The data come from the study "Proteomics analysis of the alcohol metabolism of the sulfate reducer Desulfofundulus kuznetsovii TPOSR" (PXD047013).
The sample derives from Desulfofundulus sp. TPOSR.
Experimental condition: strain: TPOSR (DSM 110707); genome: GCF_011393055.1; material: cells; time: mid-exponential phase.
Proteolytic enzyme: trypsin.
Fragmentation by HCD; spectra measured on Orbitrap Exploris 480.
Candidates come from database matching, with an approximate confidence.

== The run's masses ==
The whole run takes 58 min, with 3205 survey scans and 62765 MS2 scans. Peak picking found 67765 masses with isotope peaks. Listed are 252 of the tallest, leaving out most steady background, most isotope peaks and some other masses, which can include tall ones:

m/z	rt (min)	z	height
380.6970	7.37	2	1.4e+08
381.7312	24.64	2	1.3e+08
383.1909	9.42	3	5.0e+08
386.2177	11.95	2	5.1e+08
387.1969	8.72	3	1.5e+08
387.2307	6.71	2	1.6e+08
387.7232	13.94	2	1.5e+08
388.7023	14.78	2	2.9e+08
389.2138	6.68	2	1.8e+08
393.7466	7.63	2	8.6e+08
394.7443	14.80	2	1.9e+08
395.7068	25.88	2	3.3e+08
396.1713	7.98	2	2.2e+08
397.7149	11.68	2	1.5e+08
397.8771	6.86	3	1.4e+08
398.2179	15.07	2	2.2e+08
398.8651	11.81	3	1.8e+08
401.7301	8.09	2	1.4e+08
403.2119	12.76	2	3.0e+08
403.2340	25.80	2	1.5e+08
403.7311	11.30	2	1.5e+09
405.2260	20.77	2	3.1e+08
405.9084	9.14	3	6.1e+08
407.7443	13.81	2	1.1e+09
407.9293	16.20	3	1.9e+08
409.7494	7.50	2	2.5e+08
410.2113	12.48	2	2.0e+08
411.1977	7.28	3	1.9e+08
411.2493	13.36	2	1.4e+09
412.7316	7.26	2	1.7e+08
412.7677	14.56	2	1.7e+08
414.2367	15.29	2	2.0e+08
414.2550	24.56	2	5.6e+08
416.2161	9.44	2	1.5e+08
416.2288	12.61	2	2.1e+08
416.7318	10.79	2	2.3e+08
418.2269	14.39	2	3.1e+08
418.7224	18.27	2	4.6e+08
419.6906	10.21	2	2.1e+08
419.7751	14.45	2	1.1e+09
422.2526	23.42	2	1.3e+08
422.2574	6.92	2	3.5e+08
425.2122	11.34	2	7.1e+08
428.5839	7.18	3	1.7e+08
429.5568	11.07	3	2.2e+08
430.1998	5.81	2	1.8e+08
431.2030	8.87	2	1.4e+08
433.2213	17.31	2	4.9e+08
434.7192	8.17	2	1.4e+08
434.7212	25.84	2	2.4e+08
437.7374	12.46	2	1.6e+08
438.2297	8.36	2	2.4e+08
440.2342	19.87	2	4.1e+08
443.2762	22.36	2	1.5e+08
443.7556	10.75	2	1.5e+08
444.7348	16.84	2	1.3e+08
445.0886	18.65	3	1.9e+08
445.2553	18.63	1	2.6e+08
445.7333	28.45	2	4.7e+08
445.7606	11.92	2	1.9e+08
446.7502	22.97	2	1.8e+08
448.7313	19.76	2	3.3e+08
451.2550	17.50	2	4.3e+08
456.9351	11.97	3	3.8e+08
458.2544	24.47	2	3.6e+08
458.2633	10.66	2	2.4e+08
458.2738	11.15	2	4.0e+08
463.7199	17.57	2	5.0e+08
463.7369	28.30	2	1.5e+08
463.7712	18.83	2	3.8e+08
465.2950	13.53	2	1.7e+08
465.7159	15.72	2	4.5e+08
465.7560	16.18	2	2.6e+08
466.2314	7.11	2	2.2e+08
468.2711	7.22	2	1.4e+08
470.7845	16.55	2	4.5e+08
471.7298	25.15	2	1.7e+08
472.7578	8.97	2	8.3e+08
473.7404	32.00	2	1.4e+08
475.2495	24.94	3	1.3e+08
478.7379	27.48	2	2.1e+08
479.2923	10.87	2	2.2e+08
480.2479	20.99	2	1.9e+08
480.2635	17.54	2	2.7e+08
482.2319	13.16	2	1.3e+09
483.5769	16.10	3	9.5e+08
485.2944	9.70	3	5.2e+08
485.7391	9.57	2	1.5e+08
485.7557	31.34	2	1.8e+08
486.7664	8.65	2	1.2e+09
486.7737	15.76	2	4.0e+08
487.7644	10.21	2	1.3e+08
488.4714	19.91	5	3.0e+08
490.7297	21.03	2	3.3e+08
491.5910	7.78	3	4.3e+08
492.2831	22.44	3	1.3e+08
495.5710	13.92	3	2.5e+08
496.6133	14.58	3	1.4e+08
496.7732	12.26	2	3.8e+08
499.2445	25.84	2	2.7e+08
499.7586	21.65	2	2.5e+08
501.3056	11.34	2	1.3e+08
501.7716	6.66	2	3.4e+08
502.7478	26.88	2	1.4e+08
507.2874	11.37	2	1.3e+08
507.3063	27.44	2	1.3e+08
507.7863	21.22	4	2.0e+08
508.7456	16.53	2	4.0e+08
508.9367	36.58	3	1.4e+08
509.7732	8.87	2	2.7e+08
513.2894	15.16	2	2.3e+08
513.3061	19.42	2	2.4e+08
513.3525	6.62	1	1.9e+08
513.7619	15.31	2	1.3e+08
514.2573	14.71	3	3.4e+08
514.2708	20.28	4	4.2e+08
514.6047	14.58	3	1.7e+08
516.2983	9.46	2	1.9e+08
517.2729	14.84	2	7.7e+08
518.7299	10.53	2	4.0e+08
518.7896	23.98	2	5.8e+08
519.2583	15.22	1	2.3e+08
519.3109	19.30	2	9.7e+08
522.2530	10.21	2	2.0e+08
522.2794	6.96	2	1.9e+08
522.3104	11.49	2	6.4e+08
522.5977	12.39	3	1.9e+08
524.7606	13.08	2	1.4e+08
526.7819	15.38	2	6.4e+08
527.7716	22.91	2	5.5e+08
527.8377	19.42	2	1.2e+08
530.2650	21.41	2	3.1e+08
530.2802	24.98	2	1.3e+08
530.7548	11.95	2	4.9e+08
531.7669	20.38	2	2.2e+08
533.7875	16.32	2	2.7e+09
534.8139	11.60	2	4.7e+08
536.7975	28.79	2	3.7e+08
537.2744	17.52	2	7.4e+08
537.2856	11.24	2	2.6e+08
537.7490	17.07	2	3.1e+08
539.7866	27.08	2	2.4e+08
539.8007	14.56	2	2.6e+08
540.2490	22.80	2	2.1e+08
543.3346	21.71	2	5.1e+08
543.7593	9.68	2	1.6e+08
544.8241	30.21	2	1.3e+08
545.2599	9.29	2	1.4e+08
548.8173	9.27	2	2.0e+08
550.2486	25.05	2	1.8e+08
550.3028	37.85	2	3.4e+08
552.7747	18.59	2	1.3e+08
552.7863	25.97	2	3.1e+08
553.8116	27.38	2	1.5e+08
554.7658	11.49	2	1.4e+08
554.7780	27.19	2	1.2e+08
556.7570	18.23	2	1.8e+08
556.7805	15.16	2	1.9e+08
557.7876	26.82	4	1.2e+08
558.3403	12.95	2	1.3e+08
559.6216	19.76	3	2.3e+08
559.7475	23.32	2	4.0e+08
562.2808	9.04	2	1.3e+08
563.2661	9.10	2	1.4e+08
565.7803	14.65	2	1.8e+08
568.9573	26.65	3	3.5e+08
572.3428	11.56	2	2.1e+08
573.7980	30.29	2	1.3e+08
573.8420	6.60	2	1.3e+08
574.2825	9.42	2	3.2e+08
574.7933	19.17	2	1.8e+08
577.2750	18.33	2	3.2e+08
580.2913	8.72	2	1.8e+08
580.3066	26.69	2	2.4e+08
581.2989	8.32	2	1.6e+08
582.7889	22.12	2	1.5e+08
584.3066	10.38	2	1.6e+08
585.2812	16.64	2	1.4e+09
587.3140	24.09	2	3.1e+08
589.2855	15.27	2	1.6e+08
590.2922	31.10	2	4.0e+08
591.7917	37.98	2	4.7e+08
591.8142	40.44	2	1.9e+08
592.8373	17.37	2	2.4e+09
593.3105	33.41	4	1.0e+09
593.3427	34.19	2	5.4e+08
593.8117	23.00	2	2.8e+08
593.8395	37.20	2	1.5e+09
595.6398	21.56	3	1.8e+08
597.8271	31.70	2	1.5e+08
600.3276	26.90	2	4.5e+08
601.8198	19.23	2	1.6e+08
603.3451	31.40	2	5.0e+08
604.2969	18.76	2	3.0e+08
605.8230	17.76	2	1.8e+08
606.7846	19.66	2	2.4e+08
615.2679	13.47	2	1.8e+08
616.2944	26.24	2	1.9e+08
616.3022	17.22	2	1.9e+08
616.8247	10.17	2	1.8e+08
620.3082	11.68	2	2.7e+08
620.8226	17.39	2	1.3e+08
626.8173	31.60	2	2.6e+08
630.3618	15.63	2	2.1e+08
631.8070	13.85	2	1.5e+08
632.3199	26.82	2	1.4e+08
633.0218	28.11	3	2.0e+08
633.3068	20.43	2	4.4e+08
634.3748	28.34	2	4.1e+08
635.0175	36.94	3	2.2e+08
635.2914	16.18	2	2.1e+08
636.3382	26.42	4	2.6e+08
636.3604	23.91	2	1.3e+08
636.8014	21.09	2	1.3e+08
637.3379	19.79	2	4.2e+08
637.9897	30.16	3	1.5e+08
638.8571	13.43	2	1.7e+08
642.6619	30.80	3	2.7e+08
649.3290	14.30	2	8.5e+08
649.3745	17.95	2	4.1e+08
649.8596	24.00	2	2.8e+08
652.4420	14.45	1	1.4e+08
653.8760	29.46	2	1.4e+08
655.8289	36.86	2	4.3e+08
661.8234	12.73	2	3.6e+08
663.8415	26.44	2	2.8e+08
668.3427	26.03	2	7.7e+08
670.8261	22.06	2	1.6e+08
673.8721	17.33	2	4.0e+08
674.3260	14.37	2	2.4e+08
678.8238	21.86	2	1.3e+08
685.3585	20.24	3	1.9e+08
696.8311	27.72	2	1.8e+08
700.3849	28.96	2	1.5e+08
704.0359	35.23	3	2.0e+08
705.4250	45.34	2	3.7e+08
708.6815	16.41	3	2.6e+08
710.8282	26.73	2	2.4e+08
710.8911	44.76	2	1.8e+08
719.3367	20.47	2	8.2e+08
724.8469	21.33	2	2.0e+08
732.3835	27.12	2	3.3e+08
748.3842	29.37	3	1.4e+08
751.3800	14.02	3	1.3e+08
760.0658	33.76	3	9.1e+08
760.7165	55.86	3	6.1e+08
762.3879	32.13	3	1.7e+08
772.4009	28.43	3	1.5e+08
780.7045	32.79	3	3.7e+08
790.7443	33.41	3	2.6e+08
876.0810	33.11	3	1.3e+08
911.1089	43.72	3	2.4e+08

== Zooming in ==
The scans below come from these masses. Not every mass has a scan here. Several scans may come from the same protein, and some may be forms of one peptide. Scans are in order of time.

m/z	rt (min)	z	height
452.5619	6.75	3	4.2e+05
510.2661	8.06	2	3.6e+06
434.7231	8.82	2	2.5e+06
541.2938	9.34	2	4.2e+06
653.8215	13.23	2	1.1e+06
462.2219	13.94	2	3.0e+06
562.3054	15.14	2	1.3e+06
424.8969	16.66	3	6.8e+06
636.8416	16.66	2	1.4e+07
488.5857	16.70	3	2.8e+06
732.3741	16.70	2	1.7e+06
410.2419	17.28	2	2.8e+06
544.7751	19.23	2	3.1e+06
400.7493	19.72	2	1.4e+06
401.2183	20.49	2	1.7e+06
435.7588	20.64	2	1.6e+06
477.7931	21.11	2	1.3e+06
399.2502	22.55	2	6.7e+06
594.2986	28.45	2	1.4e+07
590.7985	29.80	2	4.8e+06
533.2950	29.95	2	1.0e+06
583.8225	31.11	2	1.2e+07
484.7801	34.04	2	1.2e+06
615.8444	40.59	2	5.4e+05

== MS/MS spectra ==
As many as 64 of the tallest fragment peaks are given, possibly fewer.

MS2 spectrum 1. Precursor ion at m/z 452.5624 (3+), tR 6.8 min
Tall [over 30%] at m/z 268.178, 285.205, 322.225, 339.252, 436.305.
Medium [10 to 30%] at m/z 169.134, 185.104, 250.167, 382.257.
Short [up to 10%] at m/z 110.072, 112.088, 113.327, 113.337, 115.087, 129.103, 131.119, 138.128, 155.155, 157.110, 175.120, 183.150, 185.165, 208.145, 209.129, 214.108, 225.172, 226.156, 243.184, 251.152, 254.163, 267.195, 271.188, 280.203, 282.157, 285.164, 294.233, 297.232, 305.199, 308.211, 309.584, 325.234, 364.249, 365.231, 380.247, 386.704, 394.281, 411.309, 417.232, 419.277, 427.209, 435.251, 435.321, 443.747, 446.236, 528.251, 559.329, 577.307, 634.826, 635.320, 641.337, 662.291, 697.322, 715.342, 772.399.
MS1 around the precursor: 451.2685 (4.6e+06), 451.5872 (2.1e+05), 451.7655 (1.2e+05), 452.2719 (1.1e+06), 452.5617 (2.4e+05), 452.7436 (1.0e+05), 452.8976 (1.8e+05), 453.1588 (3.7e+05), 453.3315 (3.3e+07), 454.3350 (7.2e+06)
Peak annotations:
y1 175.120
y3 427.209
y3^2 214.108
y4 528.251
y5 641.337
y10^2 577.307
y11^2 634.826
b7 715.342
y1-18 157.110
b7-18 697.322
Imm-H 110.072
Imm-R-17 112.088
Proposed sequence: SDGRPTTITHDR (prob. 75%)
Protein: Glutamine synthetase (SAMN02745219_02635, A0A1M6JKN4, Desulfofundulus thermosubterraneus), if the peptide is right

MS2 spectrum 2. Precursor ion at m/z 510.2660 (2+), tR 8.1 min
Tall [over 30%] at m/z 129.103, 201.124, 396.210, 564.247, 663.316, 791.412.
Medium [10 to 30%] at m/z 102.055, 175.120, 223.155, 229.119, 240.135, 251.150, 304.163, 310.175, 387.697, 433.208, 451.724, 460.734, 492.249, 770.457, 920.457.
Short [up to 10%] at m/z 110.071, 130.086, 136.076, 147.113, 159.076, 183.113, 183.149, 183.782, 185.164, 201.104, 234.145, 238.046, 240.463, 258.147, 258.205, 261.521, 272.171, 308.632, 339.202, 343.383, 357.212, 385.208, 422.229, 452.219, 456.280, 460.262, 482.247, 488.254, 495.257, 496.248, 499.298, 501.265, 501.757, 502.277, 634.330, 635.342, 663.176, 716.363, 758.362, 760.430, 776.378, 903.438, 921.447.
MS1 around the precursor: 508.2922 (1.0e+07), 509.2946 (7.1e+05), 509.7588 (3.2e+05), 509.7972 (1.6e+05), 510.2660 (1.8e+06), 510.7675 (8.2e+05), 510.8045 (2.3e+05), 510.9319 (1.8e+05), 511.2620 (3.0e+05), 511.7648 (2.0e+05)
Peak annotations:
y1 175.120
y2 304.163
y3 433.208
y4 564.247
y5 663.316
y6 791.412
y6^2 396.210
y7 920.457
y7^2 460.734
b2 229.119
b3 357.212
b4 456.280
b6 716.363
y6-17^2 387.697
y7-17 903.438
y7-18^2 451.724
y7-17^2 452.219
b3-18 339.202
a2 201.124
p-18^2 501.265
p-17^2 501.757
internal EK-18 240.135
internal EK 258.147
internal EKVM 488.254
Imm-E 102.055
Proposed sequence: VEKVMEER (prob. 99%)
Protein: Stage V sporulation protein T (spoVT, A0A6N7IPH8, Desulfofundulus thermobenzoicus)

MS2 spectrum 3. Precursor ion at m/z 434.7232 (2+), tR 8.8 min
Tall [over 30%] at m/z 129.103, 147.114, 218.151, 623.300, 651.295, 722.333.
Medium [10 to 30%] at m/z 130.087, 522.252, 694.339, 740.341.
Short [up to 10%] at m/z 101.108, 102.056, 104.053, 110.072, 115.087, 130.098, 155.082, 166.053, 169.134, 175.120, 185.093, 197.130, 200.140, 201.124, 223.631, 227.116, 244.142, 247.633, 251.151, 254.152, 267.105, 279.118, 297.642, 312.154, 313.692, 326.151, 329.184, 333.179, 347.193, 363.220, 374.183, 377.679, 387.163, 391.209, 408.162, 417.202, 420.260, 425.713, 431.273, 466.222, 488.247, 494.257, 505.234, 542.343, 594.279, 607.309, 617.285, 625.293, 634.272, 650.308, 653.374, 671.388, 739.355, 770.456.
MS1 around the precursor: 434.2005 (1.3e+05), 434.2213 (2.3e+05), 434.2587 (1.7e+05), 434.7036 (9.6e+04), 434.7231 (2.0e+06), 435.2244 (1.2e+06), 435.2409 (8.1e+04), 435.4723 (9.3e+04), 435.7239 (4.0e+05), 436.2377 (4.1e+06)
Peak annotations:
y1 147.114
y2 218.151
y3 347.193
b2 244.142
b3 391.209
b4 522.252
b5 651.295
b5^2 326.151
b6 722.333
y1-18 129.103
y1-17 130.087
y2-18 200.140
y2-17 201.124
y3-18 329.184
b2-17 227.116
b3-17 374.183
b5-17 634.272
a3 363.220
a4 494.257
a5 623.300
a6 694.339
p-18^2 425.713
internal FM 279.118
internal FME 408.162
Imm-K 101.108
Imm-E 102.056
Imm-M 104.053
Proposed sequence: SRFMEAK (prob. 98%)
Protein: Glutamine synthetase (SAMN02745219_02635, A0A1M6JKN4, Desulfofundulus thermosubterraneus)

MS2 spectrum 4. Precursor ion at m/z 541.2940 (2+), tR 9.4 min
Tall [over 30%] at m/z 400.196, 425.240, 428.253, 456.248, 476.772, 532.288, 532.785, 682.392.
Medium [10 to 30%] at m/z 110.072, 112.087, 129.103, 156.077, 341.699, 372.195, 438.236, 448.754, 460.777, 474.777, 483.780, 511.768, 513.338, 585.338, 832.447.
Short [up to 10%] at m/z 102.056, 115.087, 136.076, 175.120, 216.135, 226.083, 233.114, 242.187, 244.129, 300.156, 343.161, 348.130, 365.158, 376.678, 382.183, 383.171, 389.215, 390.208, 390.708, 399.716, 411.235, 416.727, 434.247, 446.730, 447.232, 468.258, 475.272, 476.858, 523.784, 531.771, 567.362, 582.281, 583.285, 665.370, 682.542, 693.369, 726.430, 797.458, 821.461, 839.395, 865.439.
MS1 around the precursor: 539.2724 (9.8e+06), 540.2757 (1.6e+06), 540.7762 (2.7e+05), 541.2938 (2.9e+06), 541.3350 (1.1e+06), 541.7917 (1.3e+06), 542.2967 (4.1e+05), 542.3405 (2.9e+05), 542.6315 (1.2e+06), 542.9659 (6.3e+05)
Peak annotations:
y2 233.114
y3 389.215
y5 585.338
y6 682.392
y6^2 341.699
y8^2 476.772
b3 400.196
b6 693.369
b7^2 425.240
b8^2 474.777
y6-17 665.370
y7-17 821.461
y7-17^2 411.235
y8-17^2 468.258
b2-18 226.083
b3-18 382.183
b3-17 383.171
b7-17 832.447
b7-17^2 416.727
a1 102.056
p-18^2 532.288
p-17^2 532.785
Imm-R-17 112.087
Proposed sequence: ENRPPVRVD (prob. 99%)
Protein: Indolepyruvate oxidoreductase subunit IorA (SAMN02745219_02830, A0A1M6KAT7, Desulfofundulus thermosubterraneus)

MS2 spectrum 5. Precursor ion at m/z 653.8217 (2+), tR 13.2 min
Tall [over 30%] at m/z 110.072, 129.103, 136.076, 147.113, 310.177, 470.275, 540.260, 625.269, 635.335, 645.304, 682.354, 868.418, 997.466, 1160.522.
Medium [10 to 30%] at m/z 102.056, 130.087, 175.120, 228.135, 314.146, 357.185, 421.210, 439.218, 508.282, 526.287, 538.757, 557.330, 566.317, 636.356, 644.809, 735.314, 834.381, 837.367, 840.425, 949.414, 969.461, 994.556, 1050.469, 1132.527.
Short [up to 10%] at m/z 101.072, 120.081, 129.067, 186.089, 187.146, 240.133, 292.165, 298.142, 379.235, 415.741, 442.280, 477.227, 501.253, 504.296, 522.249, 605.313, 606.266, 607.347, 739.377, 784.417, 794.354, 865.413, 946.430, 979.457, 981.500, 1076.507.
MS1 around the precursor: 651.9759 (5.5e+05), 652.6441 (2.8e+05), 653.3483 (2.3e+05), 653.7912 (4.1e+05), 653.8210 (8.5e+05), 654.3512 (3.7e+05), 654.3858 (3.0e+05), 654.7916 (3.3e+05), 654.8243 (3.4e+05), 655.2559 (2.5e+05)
Peak annotations:
y1 147.113
y2 310.177
y3 439.218
y7 837.367
b4 470.275
b6 682.354
b7 739.377
b8 868.418
b9 997.466
b10 1160.522
y1-18 129.103
y1-17 130.087
y2-18 292.165
y3-18 421.210
y10-18 1132.527
b9-18 979.457
a4 442.280
a8 840.425
a9 969.461
p-18^2 644.809
p-17^2 645.304
Imm-E 102.056
Imm-Y 136.076
Proposed sequence: RAEIPDGEEYK (prob. 99%)
Protein: 3-dehydroquinate synthase (aroB, A0A1M6GFB4, Desulfofundulus thermosubterraneus)

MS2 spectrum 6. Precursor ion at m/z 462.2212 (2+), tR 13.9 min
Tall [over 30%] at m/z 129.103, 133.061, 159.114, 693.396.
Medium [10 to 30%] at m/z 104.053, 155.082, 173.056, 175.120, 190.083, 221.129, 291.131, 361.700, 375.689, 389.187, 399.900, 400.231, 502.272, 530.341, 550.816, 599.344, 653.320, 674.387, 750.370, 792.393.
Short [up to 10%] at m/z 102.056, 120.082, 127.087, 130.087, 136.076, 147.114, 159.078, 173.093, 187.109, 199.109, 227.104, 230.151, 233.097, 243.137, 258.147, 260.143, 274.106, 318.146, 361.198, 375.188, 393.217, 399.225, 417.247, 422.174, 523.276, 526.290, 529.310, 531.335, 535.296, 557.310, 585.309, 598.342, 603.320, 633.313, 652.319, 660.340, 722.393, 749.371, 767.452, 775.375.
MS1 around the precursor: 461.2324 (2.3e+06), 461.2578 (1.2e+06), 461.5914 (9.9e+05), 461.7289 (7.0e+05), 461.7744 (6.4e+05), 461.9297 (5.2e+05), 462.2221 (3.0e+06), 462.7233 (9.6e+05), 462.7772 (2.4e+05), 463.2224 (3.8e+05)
Peak annotations:
y1 133.061
y2 190.083
y3 291.131
y4 422.174
y7 792.393
b2 260.143
b3 389.187
b4 502.272
b5 633.313
y2-17 173.056
y3-17 274.106
y7-17 775.375
Imm-E 102.056
Imm-M 104.053
Proposed sequence: MKELMTGN (prob. 99%)
Protein: Indolepyruvate oxidoreductase subunit IorA (SAMN02745219_02830, A0A1M6KAT7, Desulfofundulus thermosubterraneus)

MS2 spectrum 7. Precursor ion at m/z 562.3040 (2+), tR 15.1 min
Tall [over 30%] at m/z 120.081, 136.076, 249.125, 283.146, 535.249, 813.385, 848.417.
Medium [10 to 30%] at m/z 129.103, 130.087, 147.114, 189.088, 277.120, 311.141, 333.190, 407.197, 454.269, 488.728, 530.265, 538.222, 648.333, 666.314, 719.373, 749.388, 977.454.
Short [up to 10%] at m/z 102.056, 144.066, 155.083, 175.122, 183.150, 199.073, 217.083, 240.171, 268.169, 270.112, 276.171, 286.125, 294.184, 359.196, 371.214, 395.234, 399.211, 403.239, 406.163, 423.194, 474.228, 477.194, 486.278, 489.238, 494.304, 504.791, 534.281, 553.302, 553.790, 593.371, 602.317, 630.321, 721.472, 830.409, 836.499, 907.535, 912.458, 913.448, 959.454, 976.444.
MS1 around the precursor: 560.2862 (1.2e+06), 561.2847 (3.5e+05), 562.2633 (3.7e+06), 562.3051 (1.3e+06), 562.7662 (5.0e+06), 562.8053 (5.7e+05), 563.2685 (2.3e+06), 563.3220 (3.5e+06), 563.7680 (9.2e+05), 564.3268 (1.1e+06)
Peak annotations:
y1 147.114
y2 294.184
y3 395.234
y4 494.304
y5 593.371
y6 721.472
y7 836.499
y8 907.535
y8^2 454.269
y9^2 504.791
b2 217.083
b6 630.321
y1-18 129.103
y1-17 130.087
y2-18 276.171
b2-18 199.073
b3-18 270.112
b8-17^2 407.197
a2 189.088
a6 602.317
p-18^2 553.302
p-17^2 553.790
Imm-F 120.081
Proposed sequence: DTADKVVTFK (prob. 99%)
Protein: Glutamine synthetase (SAMN02745219_02635, A0A1M6JKN4, Desulfofundulus thermosubterraneus)

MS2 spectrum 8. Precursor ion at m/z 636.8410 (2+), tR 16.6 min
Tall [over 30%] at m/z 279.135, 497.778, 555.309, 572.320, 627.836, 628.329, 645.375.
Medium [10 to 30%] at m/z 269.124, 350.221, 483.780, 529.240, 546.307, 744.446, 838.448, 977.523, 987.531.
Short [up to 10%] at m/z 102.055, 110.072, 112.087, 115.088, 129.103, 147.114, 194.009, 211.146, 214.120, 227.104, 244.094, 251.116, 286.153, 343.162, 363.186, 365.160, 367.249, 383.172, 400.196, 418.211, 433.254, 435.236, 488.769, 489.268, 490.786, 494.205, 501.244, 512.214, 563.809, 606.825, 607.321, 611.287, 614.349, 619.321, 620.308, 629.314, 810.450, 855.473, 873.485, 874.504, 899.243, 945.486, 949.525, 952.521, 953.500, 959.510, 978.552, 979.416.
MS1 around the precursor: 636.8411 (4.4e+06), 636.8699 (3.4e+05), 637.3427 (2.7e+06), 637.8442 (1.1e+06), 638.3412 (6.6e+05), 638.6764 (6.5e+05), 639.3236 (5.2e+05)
Peak annotations:
y2 279.135
y3 435.236
y5 645.375
y6 744.446
y7 873.485
y8 987.531
y9^2 572.320
b2 286.153
b3 400.196
b4 529.240
b6^2 363.186
b7 838.448
b8^2 497.778
b9^2 546.307
y3-17 418.211
y7-18 855.473
y9-17^2 563.809
b2-17 269.124
b3-17 383.172
b4-17 512.214
b5-17 611.287
b8-17 977.523
b8-18^2 488.769
b8-17^2 489.268
a1 102.055
a4 501.244
a7 810.450
p-18^2 627.836
p-17^2 628.329
internal PL 211.146
internal NE 244.094
internal NEV 343.162
internal PLR 367.249
Imm-R-17 112.087
Proposed sequence: ERNEVPLRPY (prob. 99%)
Protein: Indolepyruvate oxidoreductase subunit IorA (SAMN02745219_02830, A0A1M6KAT7, Desulfofundulus thermosubterraneus)

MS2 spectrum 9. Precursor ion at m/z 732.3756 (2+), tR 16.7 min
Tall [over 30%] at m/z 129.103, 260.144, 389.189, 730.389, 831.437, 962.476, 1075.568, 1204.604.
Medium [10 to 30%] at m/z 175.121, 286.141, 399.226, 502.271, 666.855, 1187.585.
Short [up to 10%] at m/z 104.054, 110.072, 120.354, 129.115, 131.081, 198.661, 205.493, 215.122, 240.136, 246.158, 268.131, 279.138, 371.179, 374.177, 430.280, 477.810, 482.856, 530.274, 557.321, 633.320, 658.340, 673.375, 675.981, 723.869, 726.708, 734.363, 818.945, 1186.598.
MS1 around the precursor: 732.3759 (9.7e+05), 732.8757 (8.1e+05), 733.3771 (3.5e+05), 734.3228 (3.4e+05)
Relative to scan 6, this peptide measures about 540.31 Da heavier. Shared peaks include that scan's b2, b3, b4 and b5. Shifted by that mass: scan 6's y1 to 673.375 (y6 here), y2 to 730.389 (y7 here), y3 to 831.437 (y8 here), y4 to 962.476 (y9 here).
Peak annotations:
y1 175.121
y2 246.158
y4 430.280
y6 673.375
y7 730.389
y8 831.437
y9 962.476
y10 1075.568
y11 1204.604
y12^2 666.855
b2 260.144
b3 389.189
b4 502.271
b5 633.320
b6 734.363
y11-18 1186.598
y11-17 1187.585
y12-17^2 658.340
b3-18 371.179
p-17^2 723.869
internal ELM 374.177
Imm-M 104.054
Imm-R 129.115
Proposed sequence: MKELMTGNEAIAR (prob. 99%)
Protein: Indolepyruvate oxidoreductase subunit IorA (SAMN02745219_02830, A0A1M6KAT7, Desulfofundulus thermosubterraneus)

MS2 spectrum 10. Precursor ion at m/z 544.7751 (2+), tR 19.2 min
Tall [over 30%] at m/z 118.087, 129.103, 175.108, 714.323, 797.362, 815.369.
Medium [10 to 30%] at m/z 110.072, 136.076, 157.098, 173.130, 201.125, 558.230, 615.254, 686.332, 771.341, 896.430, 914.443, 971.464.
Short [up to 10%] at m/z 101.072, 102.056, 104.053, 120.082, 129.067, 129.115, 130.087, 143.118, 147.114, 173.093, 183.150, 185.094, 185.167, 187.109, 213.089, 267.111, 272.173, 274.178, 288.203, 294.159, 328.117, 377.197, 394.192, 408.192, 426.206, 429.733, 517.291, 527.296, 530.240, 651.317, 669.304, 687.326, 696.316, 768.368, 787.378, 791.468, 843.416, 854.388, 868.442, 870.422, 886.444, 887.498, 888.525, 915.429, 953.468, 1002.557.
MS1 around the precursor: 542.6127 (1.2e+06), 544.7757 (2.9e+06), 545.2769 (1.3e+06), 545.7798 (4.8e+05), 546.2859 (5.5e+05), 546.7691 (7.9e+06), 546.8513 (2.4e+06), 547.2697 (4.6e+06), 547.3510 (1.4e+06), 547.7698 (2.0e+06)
Peak annotations:
y1 118.087
y2 175.108
y3 274.178
b2 129.067
b5 558.230
b6 615.254
b7 714.323
b8 815.369
b8^2 408.192
b9 914.443
b10 971.464
y2-18 157.098
b7-18 696.316
b8-18 797.362
b9-18 896.430
a2 101.072
a5 530.240
a7 686.332
a8 787.378
a9 886.444
internal VT-28 173.130
internal VT 201.125
internal EH 267.111
internal HGV 294.159
Imm-E 102.056
Imm-H 110.072
Imm-Y 136.076
Proposed sequence: GAYEHGVTVGV (prob. 99%)
Protein: Indolepyruvate oxidoreductase subunit IorA (SAMN02745219_02830, A0A1M6KAT7, Desulfofundulus thermosubterraneus)

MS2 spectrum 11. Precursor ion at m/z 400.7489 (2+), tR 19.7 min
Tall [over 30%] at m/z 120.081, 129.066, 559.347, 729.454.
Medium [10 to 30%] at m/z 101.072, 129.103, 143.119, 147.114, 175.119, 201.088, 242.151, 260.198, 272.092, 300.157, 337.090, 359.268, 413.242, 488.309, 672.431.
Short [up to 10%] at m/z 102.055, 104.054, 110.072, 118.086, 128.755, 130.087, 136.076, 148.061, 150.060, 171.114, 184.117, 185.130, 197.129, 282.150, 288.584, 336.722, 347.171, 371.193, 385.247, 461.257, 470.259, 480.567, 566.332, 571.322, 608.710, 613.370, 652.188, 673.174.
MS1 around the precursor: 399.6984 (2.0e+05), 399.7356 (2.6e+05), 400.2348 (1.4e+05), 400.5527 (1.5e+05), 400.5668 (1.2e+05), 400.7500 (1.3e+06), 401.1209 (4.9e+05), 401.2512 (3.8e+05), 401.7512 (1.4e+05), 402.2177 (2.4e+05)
Peak annotations:
y1 147.114
y2 260.198
y3 359.268
y4 488.309
y5 559.347
y6 672.431
y6^2 336.722
y7 729.454
b2 129.066
b3 242.151
y1-18 129.103
y1-17 130.087
a2 101.072
internal GL-28 143.119
internal GL 171.114
internal LA 185.130
internal AE 201.088
internal AEV 300.157
internal GLAE 371.193
internal LAEV 413.242
Imm-E 102.055
Proposed sequence: AGLAEVIK (prob. 99%)
Protein: 3-dehydroquinate synthase (aroB, A0A1M6GFB4, Desulfofundulus thermosubterraneus)

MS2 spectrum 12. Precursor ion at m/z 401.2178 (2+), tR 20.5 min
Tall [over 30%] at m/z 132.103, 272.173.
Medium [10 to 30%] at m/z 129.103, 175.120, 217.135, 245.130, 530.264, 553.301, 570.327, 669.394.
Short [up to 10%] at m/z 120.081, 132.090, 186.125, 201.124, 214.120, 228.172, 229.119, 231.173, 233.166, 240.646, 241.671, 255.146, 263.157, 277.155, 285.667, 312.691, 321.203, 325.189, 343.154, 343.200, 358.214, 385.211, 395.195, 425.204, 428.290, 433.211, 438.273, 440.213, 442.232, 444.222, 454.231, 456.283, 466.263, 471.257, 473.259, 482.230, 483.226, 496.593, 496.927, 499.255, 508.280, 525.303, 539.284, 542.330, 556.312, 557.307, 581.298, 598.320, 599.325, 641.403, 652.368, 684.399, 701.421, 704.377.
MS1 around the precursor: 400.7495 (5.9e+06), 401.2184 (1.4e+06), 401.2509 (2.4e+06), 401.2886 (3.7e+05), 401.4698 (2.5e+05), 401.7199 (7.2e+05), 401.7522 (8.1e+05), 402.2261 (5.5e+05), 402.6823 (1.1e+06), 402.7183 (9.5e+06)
Peak annotations:
y1 175.120
y2 272.173
y4 444.222
y5 557.307
y6 704.377
b2 245.130
b3 358.214
b5 530.264
y2-17 255.146
a2 217.135
internal FIGD 433.211
Imm-F 120.081
Proposed sequence: PFIGDPR (prob. 95%)
Protein: Glutamine synthetase (SAMN02745219_02635, A0A1M6JKN4, Desulfofundulus thermosubterraneus)

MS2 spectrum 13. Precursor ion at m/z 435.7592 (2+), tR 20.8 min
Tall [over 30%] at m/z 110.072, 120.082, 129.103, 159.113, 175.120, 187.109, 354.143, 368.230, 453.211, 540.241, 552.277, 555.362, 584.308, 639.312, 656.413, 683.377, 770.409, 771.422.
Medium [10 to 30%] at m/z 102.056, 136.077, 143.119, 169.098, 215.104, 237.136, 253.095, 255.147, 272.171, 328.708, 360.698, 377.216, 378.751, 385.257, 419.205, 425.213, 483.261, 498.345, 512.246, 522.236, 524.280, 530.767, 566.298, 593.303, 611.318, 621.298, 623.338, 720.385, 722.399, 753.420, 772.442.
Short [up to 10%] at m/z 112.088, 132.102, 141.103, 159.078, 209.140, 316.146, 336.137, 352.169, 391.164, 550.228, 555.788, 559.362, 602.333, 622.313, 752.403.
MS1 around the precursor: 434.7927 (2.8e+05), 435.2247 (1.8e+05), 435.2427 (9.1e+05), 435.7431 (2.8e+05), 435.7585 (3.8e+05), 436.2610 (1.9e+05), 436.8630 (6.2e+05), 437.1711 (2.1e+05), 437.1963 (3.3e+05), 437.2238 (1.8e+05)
Peak annotations:
y1 175.120
y2 272.171
y3 385.257
y4 498.345
y5 555.362
y6 656.413
y6^2 328.708
y7 771.422
b2 215.104
b3 316.146
y2-17 255.147
y3-17 368.230
y7-18 753.420
y7-18^2 377.216
a2 187.109
Imm-R-17 112.088
Proposed sequence: VDTGLLPR (prob. 99%)
Protein: 3-dehydroquinate synthase (aroB, A0A1M6GFB4, Desulfofundulus thermosubterraneus)

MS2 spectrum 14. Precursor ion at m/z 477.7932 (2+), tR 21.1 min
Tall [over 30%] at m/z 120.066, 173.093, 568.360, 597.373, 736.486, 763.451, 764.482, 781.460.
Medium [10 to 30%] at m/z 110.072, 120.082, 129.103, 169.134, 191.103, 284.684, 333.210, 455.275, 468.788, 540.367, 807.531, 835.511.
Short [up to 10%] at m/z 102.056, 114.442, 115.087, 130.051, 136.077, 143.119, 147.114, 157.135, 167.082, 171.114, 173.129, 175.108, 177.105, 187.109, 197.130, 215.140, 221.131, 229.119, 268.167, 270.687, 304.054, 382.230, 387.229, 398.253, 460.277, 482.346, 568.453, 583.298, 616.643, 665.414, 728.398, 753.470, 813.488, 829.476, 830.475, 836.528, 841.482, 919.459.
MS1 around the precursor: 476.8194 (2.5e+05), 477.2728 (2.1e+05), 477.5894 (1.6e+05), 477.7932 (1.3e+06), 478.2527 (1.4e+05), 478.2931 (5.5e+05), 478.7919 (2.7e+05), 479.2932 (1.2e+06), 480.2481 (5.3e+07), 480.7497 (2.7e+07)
Peak annotations:
y1 120.066
y2 191.103
y4 387.229
b3 398.253
b4 455.275
b5 568.360
b5^2 284.684
b6 665.414
b6^2 333.210
b7 764.482
b8 835.511
y1-18 102.056
y2-18 173.093
a5 540.367
a7 736.486
p-18^2 468.788
internal GL-28 143.119
internal PV-28 169.134
internal GL 171.114
internal PV 197.130
internal GLP 268.167
Proposed sequence: RLQGLPVAT (prob. 99%)
Protein: Dihydroorotase (pyrC, A0A1M6BSX6, Desulfofundulus thermosubterraneus)

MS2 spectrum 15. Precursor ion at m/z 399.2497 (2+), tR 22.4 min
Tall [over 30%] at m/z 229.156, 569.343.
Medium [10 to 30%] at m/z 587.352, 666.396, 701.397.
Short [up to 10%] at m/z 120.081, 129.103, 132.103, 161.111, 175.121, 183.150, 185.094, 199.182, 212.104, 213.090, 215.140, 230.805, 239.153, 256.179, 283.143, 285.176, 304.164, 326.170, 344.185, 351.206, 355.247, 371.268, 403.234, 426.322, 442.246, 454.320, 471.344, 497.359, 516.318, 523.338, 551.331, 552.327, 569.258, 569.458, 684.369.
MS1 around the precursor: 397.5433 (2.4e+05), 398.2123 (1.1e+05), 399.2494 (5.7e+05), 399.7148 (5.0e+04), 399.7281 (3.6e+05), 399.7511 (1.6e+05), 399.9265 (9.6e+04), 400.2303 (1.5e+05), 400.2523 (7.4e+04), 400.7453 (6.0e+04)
Peak annotations:
y1 132.103
y2 229.156
y3 344.185
b2 256.179
b3 355.247
b4 454.320
b5 569.343
b5^2 285.176
b6 666.396
y3-18 326.170
b2-17 239.153
b5-18 551.331
b5-17 552.327
a4 426.322
internal DP-28 185.094
internal DP 213.090
Proposed sequence: VRVVDPL (prob. 95%)
Protein: Indolepyruvate oxidoreductase subunit IorA (SAMN02745219_02830, A0A1M6KAT7, Desulfofundulus thermosubterraneus)

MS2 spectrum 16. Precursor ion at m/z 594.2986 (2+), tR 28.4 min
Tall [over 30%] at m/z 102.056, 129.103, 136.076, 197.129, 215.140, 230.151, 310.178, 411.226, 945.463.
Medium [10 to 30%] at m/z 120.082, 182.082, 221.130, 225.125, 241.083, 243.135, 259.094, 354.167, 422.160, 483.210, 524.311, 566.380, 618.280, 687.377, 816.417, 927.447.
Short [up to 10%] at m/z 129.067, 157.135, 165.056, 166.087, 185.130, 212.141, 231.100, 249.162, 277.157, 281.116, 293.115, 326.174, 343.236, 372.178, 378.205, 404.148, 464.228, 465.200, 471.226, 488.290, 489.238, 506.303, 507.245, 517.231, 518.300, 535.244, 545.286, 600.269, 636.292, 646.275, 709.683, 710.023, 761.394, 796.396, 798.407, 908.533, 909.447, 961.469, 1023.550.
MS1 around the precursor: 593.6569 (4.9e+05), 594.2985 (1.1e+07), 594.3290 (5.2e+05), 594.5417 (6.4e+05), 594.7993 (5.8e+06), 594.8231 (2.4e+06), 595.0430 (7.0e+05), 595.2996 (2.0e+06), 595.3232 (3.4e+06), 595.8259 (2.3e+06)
Peak annotations:
y1 182.082
y2 310.178
y3 411.226
y4 524.311
y5 687.377
y6 816.417
y7 945.463
b2 243.135
b3 372.178
y4-18 506.303
y6-18 798.407
y7-18 927.447
y7-18^2 464.228
b2-18 225.125
b3-18 354.167
b4-18 483.210
b5-18 646.275
a1 102.056
a2 215.140
internal TK-18 212.141
internal TK 230.151
internal EE-28 231.100
internal EE-18 241.083
internal YL-28 249.162
internal EE 259.094
internal YL 277.157
internal EY 293.115
internal LTK 343.236
internal YLT 378.205
internal EEY-18 404.148
internal EEY 422.160
internal EYLT 507.245
internal IEEY 535.244
Imm-Y 136.076
Proposed sequence: EIEEYLTKY (prob. 80%); alternatively ELEEYLTKY (prob. 20%)
The sequence fits with Ile and with Leu.
Protein: Glutamine synthetase (SAMN02745219_02635, A0A1M6JKN4, Desulfofundulus thermosubterraneus)

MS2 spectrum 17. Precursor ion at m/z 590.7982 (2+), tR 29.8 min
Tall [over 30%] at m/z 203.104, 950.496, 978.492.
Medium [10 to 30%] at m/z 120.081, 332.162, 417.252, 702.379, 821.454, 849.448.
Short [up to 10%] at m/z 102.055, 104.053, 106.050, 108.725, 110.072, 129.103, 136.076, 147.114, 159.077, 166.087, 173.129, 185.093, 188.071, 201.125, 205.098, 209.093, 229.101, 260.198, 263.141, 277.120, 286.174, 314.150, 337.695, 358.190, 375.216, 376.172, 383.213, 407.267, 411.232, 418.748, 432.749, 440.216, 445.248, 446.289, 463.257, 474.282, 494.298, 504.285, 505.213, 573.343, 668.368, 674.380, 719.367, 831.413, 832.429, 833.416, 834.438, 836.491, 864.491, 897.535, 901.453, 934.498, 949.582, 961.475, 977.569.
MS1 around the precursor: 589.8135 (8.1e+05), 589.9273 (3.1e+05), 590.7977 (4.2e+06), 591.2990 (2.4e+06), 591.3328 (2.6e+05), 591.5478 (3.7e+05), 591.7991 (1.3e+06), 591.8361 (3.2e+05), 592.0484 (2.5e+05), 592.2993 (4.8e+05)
Peak annotations:
y1 106.050
y2 203.104
b3 375.216
b4 474.282
b5^2 286.174
b6 702.379
b7 849.448
b8 978.492
y2-18 185.093
b3-17 358.190
b7-17 832.429
a4 446.289
a6 674.380
a7 821.454
a8 950.496
internal PM 229.101
internal FE 277.120
internal PMF 376.172
internal PMFE 505.213
Imm-E 102.055
Imm-M 104.053
Imm-F 120.081
Proposed sequence: FARVPMFEPS (prob. 99%)
Protein: Indolepyruvate oxidoreductase subunit IorA (SAMN02745219_02830, A0A1M6KAT7, Desulfofundulus thermosubterraneus)

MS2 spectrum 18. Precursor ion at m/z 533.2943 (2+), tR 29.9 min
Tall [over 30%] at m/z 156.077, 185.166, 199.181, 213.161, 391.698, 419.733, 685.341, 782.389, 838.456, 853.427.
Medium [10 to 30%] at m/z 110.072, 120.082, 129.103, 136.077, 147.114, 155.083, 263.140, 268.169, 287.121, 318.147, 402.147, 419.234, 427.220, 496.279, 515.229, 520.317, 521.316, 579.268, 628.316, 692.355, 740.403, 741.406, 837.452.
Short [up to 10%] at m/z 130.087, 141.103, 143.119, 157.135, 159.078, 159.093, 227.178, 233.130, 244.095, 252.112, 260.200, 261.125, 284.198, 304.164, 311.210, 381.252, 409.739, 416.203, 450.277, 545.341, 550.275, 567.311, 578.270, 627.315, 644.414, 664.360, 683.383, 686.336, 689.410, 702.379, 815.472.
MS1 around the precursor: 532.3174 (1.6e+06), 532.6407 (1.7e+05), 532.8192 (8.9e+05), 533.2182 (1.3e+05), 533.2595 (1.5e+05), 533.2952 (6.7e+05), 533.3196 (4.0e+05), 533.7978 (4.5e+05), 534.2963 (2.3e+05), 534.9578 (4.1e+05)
Peak annotations:
y1 156.077
y2 287.121
y3 402.147
y4 515.229
y5 628.316
y6 685.341
y7 782.389
y7^2 391.698
y8 853.427
y8^2 427.220
b2 213.161
b3 284.198
b4 381.252
a2 185.166
internal PG 155.083
internal LI-28 199.181
internal LI 227.178
internal VAP 268.169
internal PGLID 496.279
Imm-H 110.072
Proposed sequence: LVAPGLIDMH (prob. 99%)
Protein: Dihydroorotase (pyrC, A0A1M6BSX6, Desulfofundulus thermosubterraneus)

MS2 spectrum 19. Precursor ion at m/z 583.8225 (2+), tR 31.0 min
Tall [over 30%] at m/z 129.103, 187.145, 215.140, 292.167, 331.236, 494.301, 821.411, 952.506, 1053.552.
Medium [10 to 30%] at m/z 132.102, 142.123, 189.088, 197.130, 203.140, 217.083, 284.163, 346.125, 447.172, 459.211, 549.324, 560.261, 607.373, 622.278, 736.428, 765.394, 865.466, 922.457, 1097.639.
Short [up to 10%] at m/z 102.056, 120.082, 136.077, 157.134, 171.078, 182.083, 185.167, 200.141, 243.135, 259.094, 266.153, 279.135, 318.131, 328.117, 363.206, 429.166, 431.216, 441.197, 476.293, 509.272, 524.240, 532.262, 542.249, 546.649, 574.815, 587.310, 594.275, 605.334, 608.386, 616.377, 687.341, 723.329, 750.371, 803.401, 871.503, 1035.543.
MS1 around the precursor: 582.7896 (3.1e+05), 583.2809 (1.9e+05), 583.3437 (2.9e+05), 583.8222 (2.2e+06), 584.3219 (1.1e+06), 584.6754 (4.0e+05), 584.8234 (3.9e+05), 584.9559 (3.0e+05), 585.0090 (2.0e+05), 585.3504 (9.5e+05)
Peak annotations:
y4 494.301
y6 736.428
y7 865.466
y8 952.506
b2 215.140
b4 431.216
b5 560.261
y1-18 129.103
y4-18 476.293
b2-18 197.130
b3-18 284.163
b5-18 542.249
a2 187.145
a5 532.262
p-18^2 574.815
internal SEE-18 328.117
internal SEE 346.125
internal LSEE 459.211
Imm-E 102.056
Imm-Y 136.077
Proposed sequence: TLSEELAYLK (prob. 95%)

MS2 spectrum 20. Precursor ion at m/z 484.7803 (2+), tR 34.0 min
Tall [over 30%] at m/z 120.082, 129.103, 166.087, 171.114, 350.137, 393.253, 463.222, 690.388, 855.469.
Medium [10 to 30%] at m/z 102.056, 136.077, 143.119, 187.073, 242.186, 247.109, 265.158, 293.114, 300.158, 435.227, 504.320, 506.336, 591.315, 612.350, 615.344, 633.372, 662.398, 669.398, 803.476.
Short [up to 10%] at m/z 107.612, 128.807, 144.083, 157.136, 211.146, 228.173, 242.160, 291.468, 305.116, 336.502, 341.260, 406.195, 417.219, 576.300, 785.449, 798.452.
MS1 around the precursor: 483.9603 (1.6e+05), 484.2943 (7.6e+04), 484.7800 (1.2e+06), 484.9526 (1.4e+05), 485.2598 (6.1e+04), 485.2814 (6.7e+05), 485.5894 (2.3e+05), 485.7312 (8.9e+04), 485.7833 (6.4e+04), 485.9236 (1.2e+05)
Peak annotations:
y1 166.087
y2 265.158
y3 393.253
y4 506.336
y5 669.398
y6 798.452
y7 855.469
b2 171.114
b3 300.158
b4 463.222
b5 576.300
b7 803.476
b7-18 785.449
a2 143.119
a4 435.227
internal GE 187.073
internal KV 228.173
internal LK 242.186
internal EY 293.114
internal LKV 341.260
internal GEY 350.137
internal YLKV 504.320
Imm-E 102.056
Imm-F 120.082
Imm-Y 136.077
Proposed sequence: LGEYLKVF (prob. 99%)
Protein: 3-dehydroquinate synthase (aroB, A0A1M6GFB4, Desulfofundulus thermosubterraneus)

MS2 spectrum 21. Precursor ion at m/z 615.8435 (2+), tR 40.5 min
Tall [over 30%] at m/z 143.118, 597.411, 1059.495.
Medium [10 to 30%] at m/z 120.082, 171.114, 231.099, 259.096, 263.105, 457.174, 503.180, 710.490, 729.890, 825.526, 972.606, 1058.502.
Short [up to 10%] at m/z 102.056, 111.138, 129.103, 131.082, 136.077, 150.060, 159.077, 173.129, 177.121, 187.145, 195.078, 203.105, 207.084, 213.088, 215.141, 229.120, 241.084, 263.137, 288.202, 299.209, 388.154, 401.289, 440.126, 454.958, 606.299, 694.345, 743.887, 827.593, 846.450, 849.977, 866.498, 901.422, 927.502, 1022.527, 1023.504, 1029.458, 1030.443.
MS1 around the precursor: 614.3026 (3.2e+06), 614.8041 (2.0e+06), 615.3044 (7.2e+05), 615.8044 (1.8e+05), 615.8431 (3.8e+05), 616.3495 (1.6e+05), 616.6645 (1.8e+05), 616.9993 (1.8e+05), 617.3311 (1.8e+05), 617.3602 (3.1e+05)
Peak annotations:
y2 288.202
y3 401.289
y5 597.411
y5^2 299.209
y6 710.490
y7 825.526
y8 972.606
b2 259.096
b2-18 241.084
b3-18 388.154
b4-18 503.180
a1 102.056
a2 231.099
internal DL 229.120
internal FD 263.105
Imm-F 120.082
Proposed sequence: EEFDLPVILR (prob. 99%)
Protein: Indolepyruvate oxidoreductase subunit IorA (SAMN02745219_02830, A0A1M6KAT7, Desulfofundulus thermosubterraneus)

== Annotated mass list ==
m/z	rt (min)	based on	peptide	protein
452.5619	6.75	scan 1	SDGRPTTITHDR (uncertain)	Glutamine synthetase (A0A1M6JKN4), if the peptide is right
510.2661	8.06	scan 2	VEKVMEER	spoVT
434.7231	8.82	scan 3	SRFMEAK	Glutamine synthetase (A0A1M6JKN4)
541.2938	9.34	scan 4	ENRPPVRVD	Indolepyruvate oxidoreductase subunit IorA (A0A1M6KAT7)
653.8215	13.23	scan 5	RAEIPDGEEYK	aroB
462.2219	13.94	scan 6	MKELMTGN	Indolepyruvate oxidoreductase subunit IorA (A0A1M6KAT7)
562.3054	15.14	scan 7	DTADKVVTFK	Glutamine synthetase (A0A1M6JKN4)
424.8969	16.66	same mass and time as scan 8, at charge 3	ERNEVPLRPY	Indolepyruvate oxidoreductase subunit IorA (A0A1M6KAT7)
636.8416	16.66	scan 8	ERNEVPLRPY	Indolepyruvate oxidoreductase subunit IorA (A0A1M6KAT7)
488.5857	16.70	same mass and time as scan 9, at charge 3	MKELMTGNEAIAR	Indolepyruvate oxidoreductase subunit IorA (A0A1M6KAT7)
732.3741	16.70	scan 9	MKELMTGNEAIAR	Indolepyruvate oxidoreductase subunit IorA (A0A1M6KAT7)
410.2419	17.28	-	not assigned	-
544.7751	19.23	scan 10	GAYEHGVTVGV	Indolepyruvate oxidoreductase subunit IorA (A0A1M6KAT7)
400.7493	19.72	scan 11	AGLAEVIK	aroB
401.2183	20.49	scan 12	PFIGDPR	Glutamine synthetase (A0A1M6JKN4)
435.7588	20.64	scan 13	VDTGLLPR	aroB
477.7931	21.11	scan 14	RLQGLPVAT	pyrC
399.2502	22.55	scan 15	VRVVDPL	Indolepyruvate oxidoreductase subunit IorA (A0A1M6KAT7)
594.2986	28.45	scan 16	EIEEYLTKY (I or L uncertain)	Glutamine synthetase (A0A1M6JKN4)
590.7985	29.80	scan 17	FARVPMFEPS	Indolepyruvate oxidoreductase subunit IorA (A0A1M6KAT7)
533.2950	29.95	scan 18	LVAPGLIDMH	pyrC
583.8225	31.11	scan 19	TLSEELAYLK	-
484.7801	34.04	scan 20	LGEYLKVF	aroB
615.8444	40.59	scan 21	EEFDLPVILR	Indolepyruvate oxidoreductase subunit IorA (A0A1M6KAT7)

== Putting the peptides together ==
- Scans 3, 7, 12 and 16: 4 peptides of Glutamine synthetase (SAMN02745219_02635, A0A1M6JKN4, Desulfofundulus thermosubterraneus). These scans cover residues 103-109, 205-214, 414-420 and 435-443 of its 443 residues. Scan 1 may belong here too.
- Scans 4, 6, 8, 9, 10, 15, 17 and 21: 8 peptides of Indolepyruvate oxidoreductase subunit IorA (SAMN02745219_02830, A0A1M6KAT7, Desulfofundulus thermosubterraneus). These scans cover residues 1-24, 122-131, 148-157, 173-182, 495-501 and 534-542 of its 597 residues.
- Scans 5, 11, 13 and 20: 4 peptides of 3-dehydroquinate synthase (aroB, A0A1M6GFB4, Desulfofundulus thermosubterraneus). These scans cover residues 17-32, 67-77 and 181-188 of its 362 residues.
- Scans 14 and 18: 2 peptides of Dihydroorotase (pyrC, A0A1M6BSX6, Desulfofundulus thermosubterraneus). These scans cover residues 52-61 and 407-415 of its 431 residues.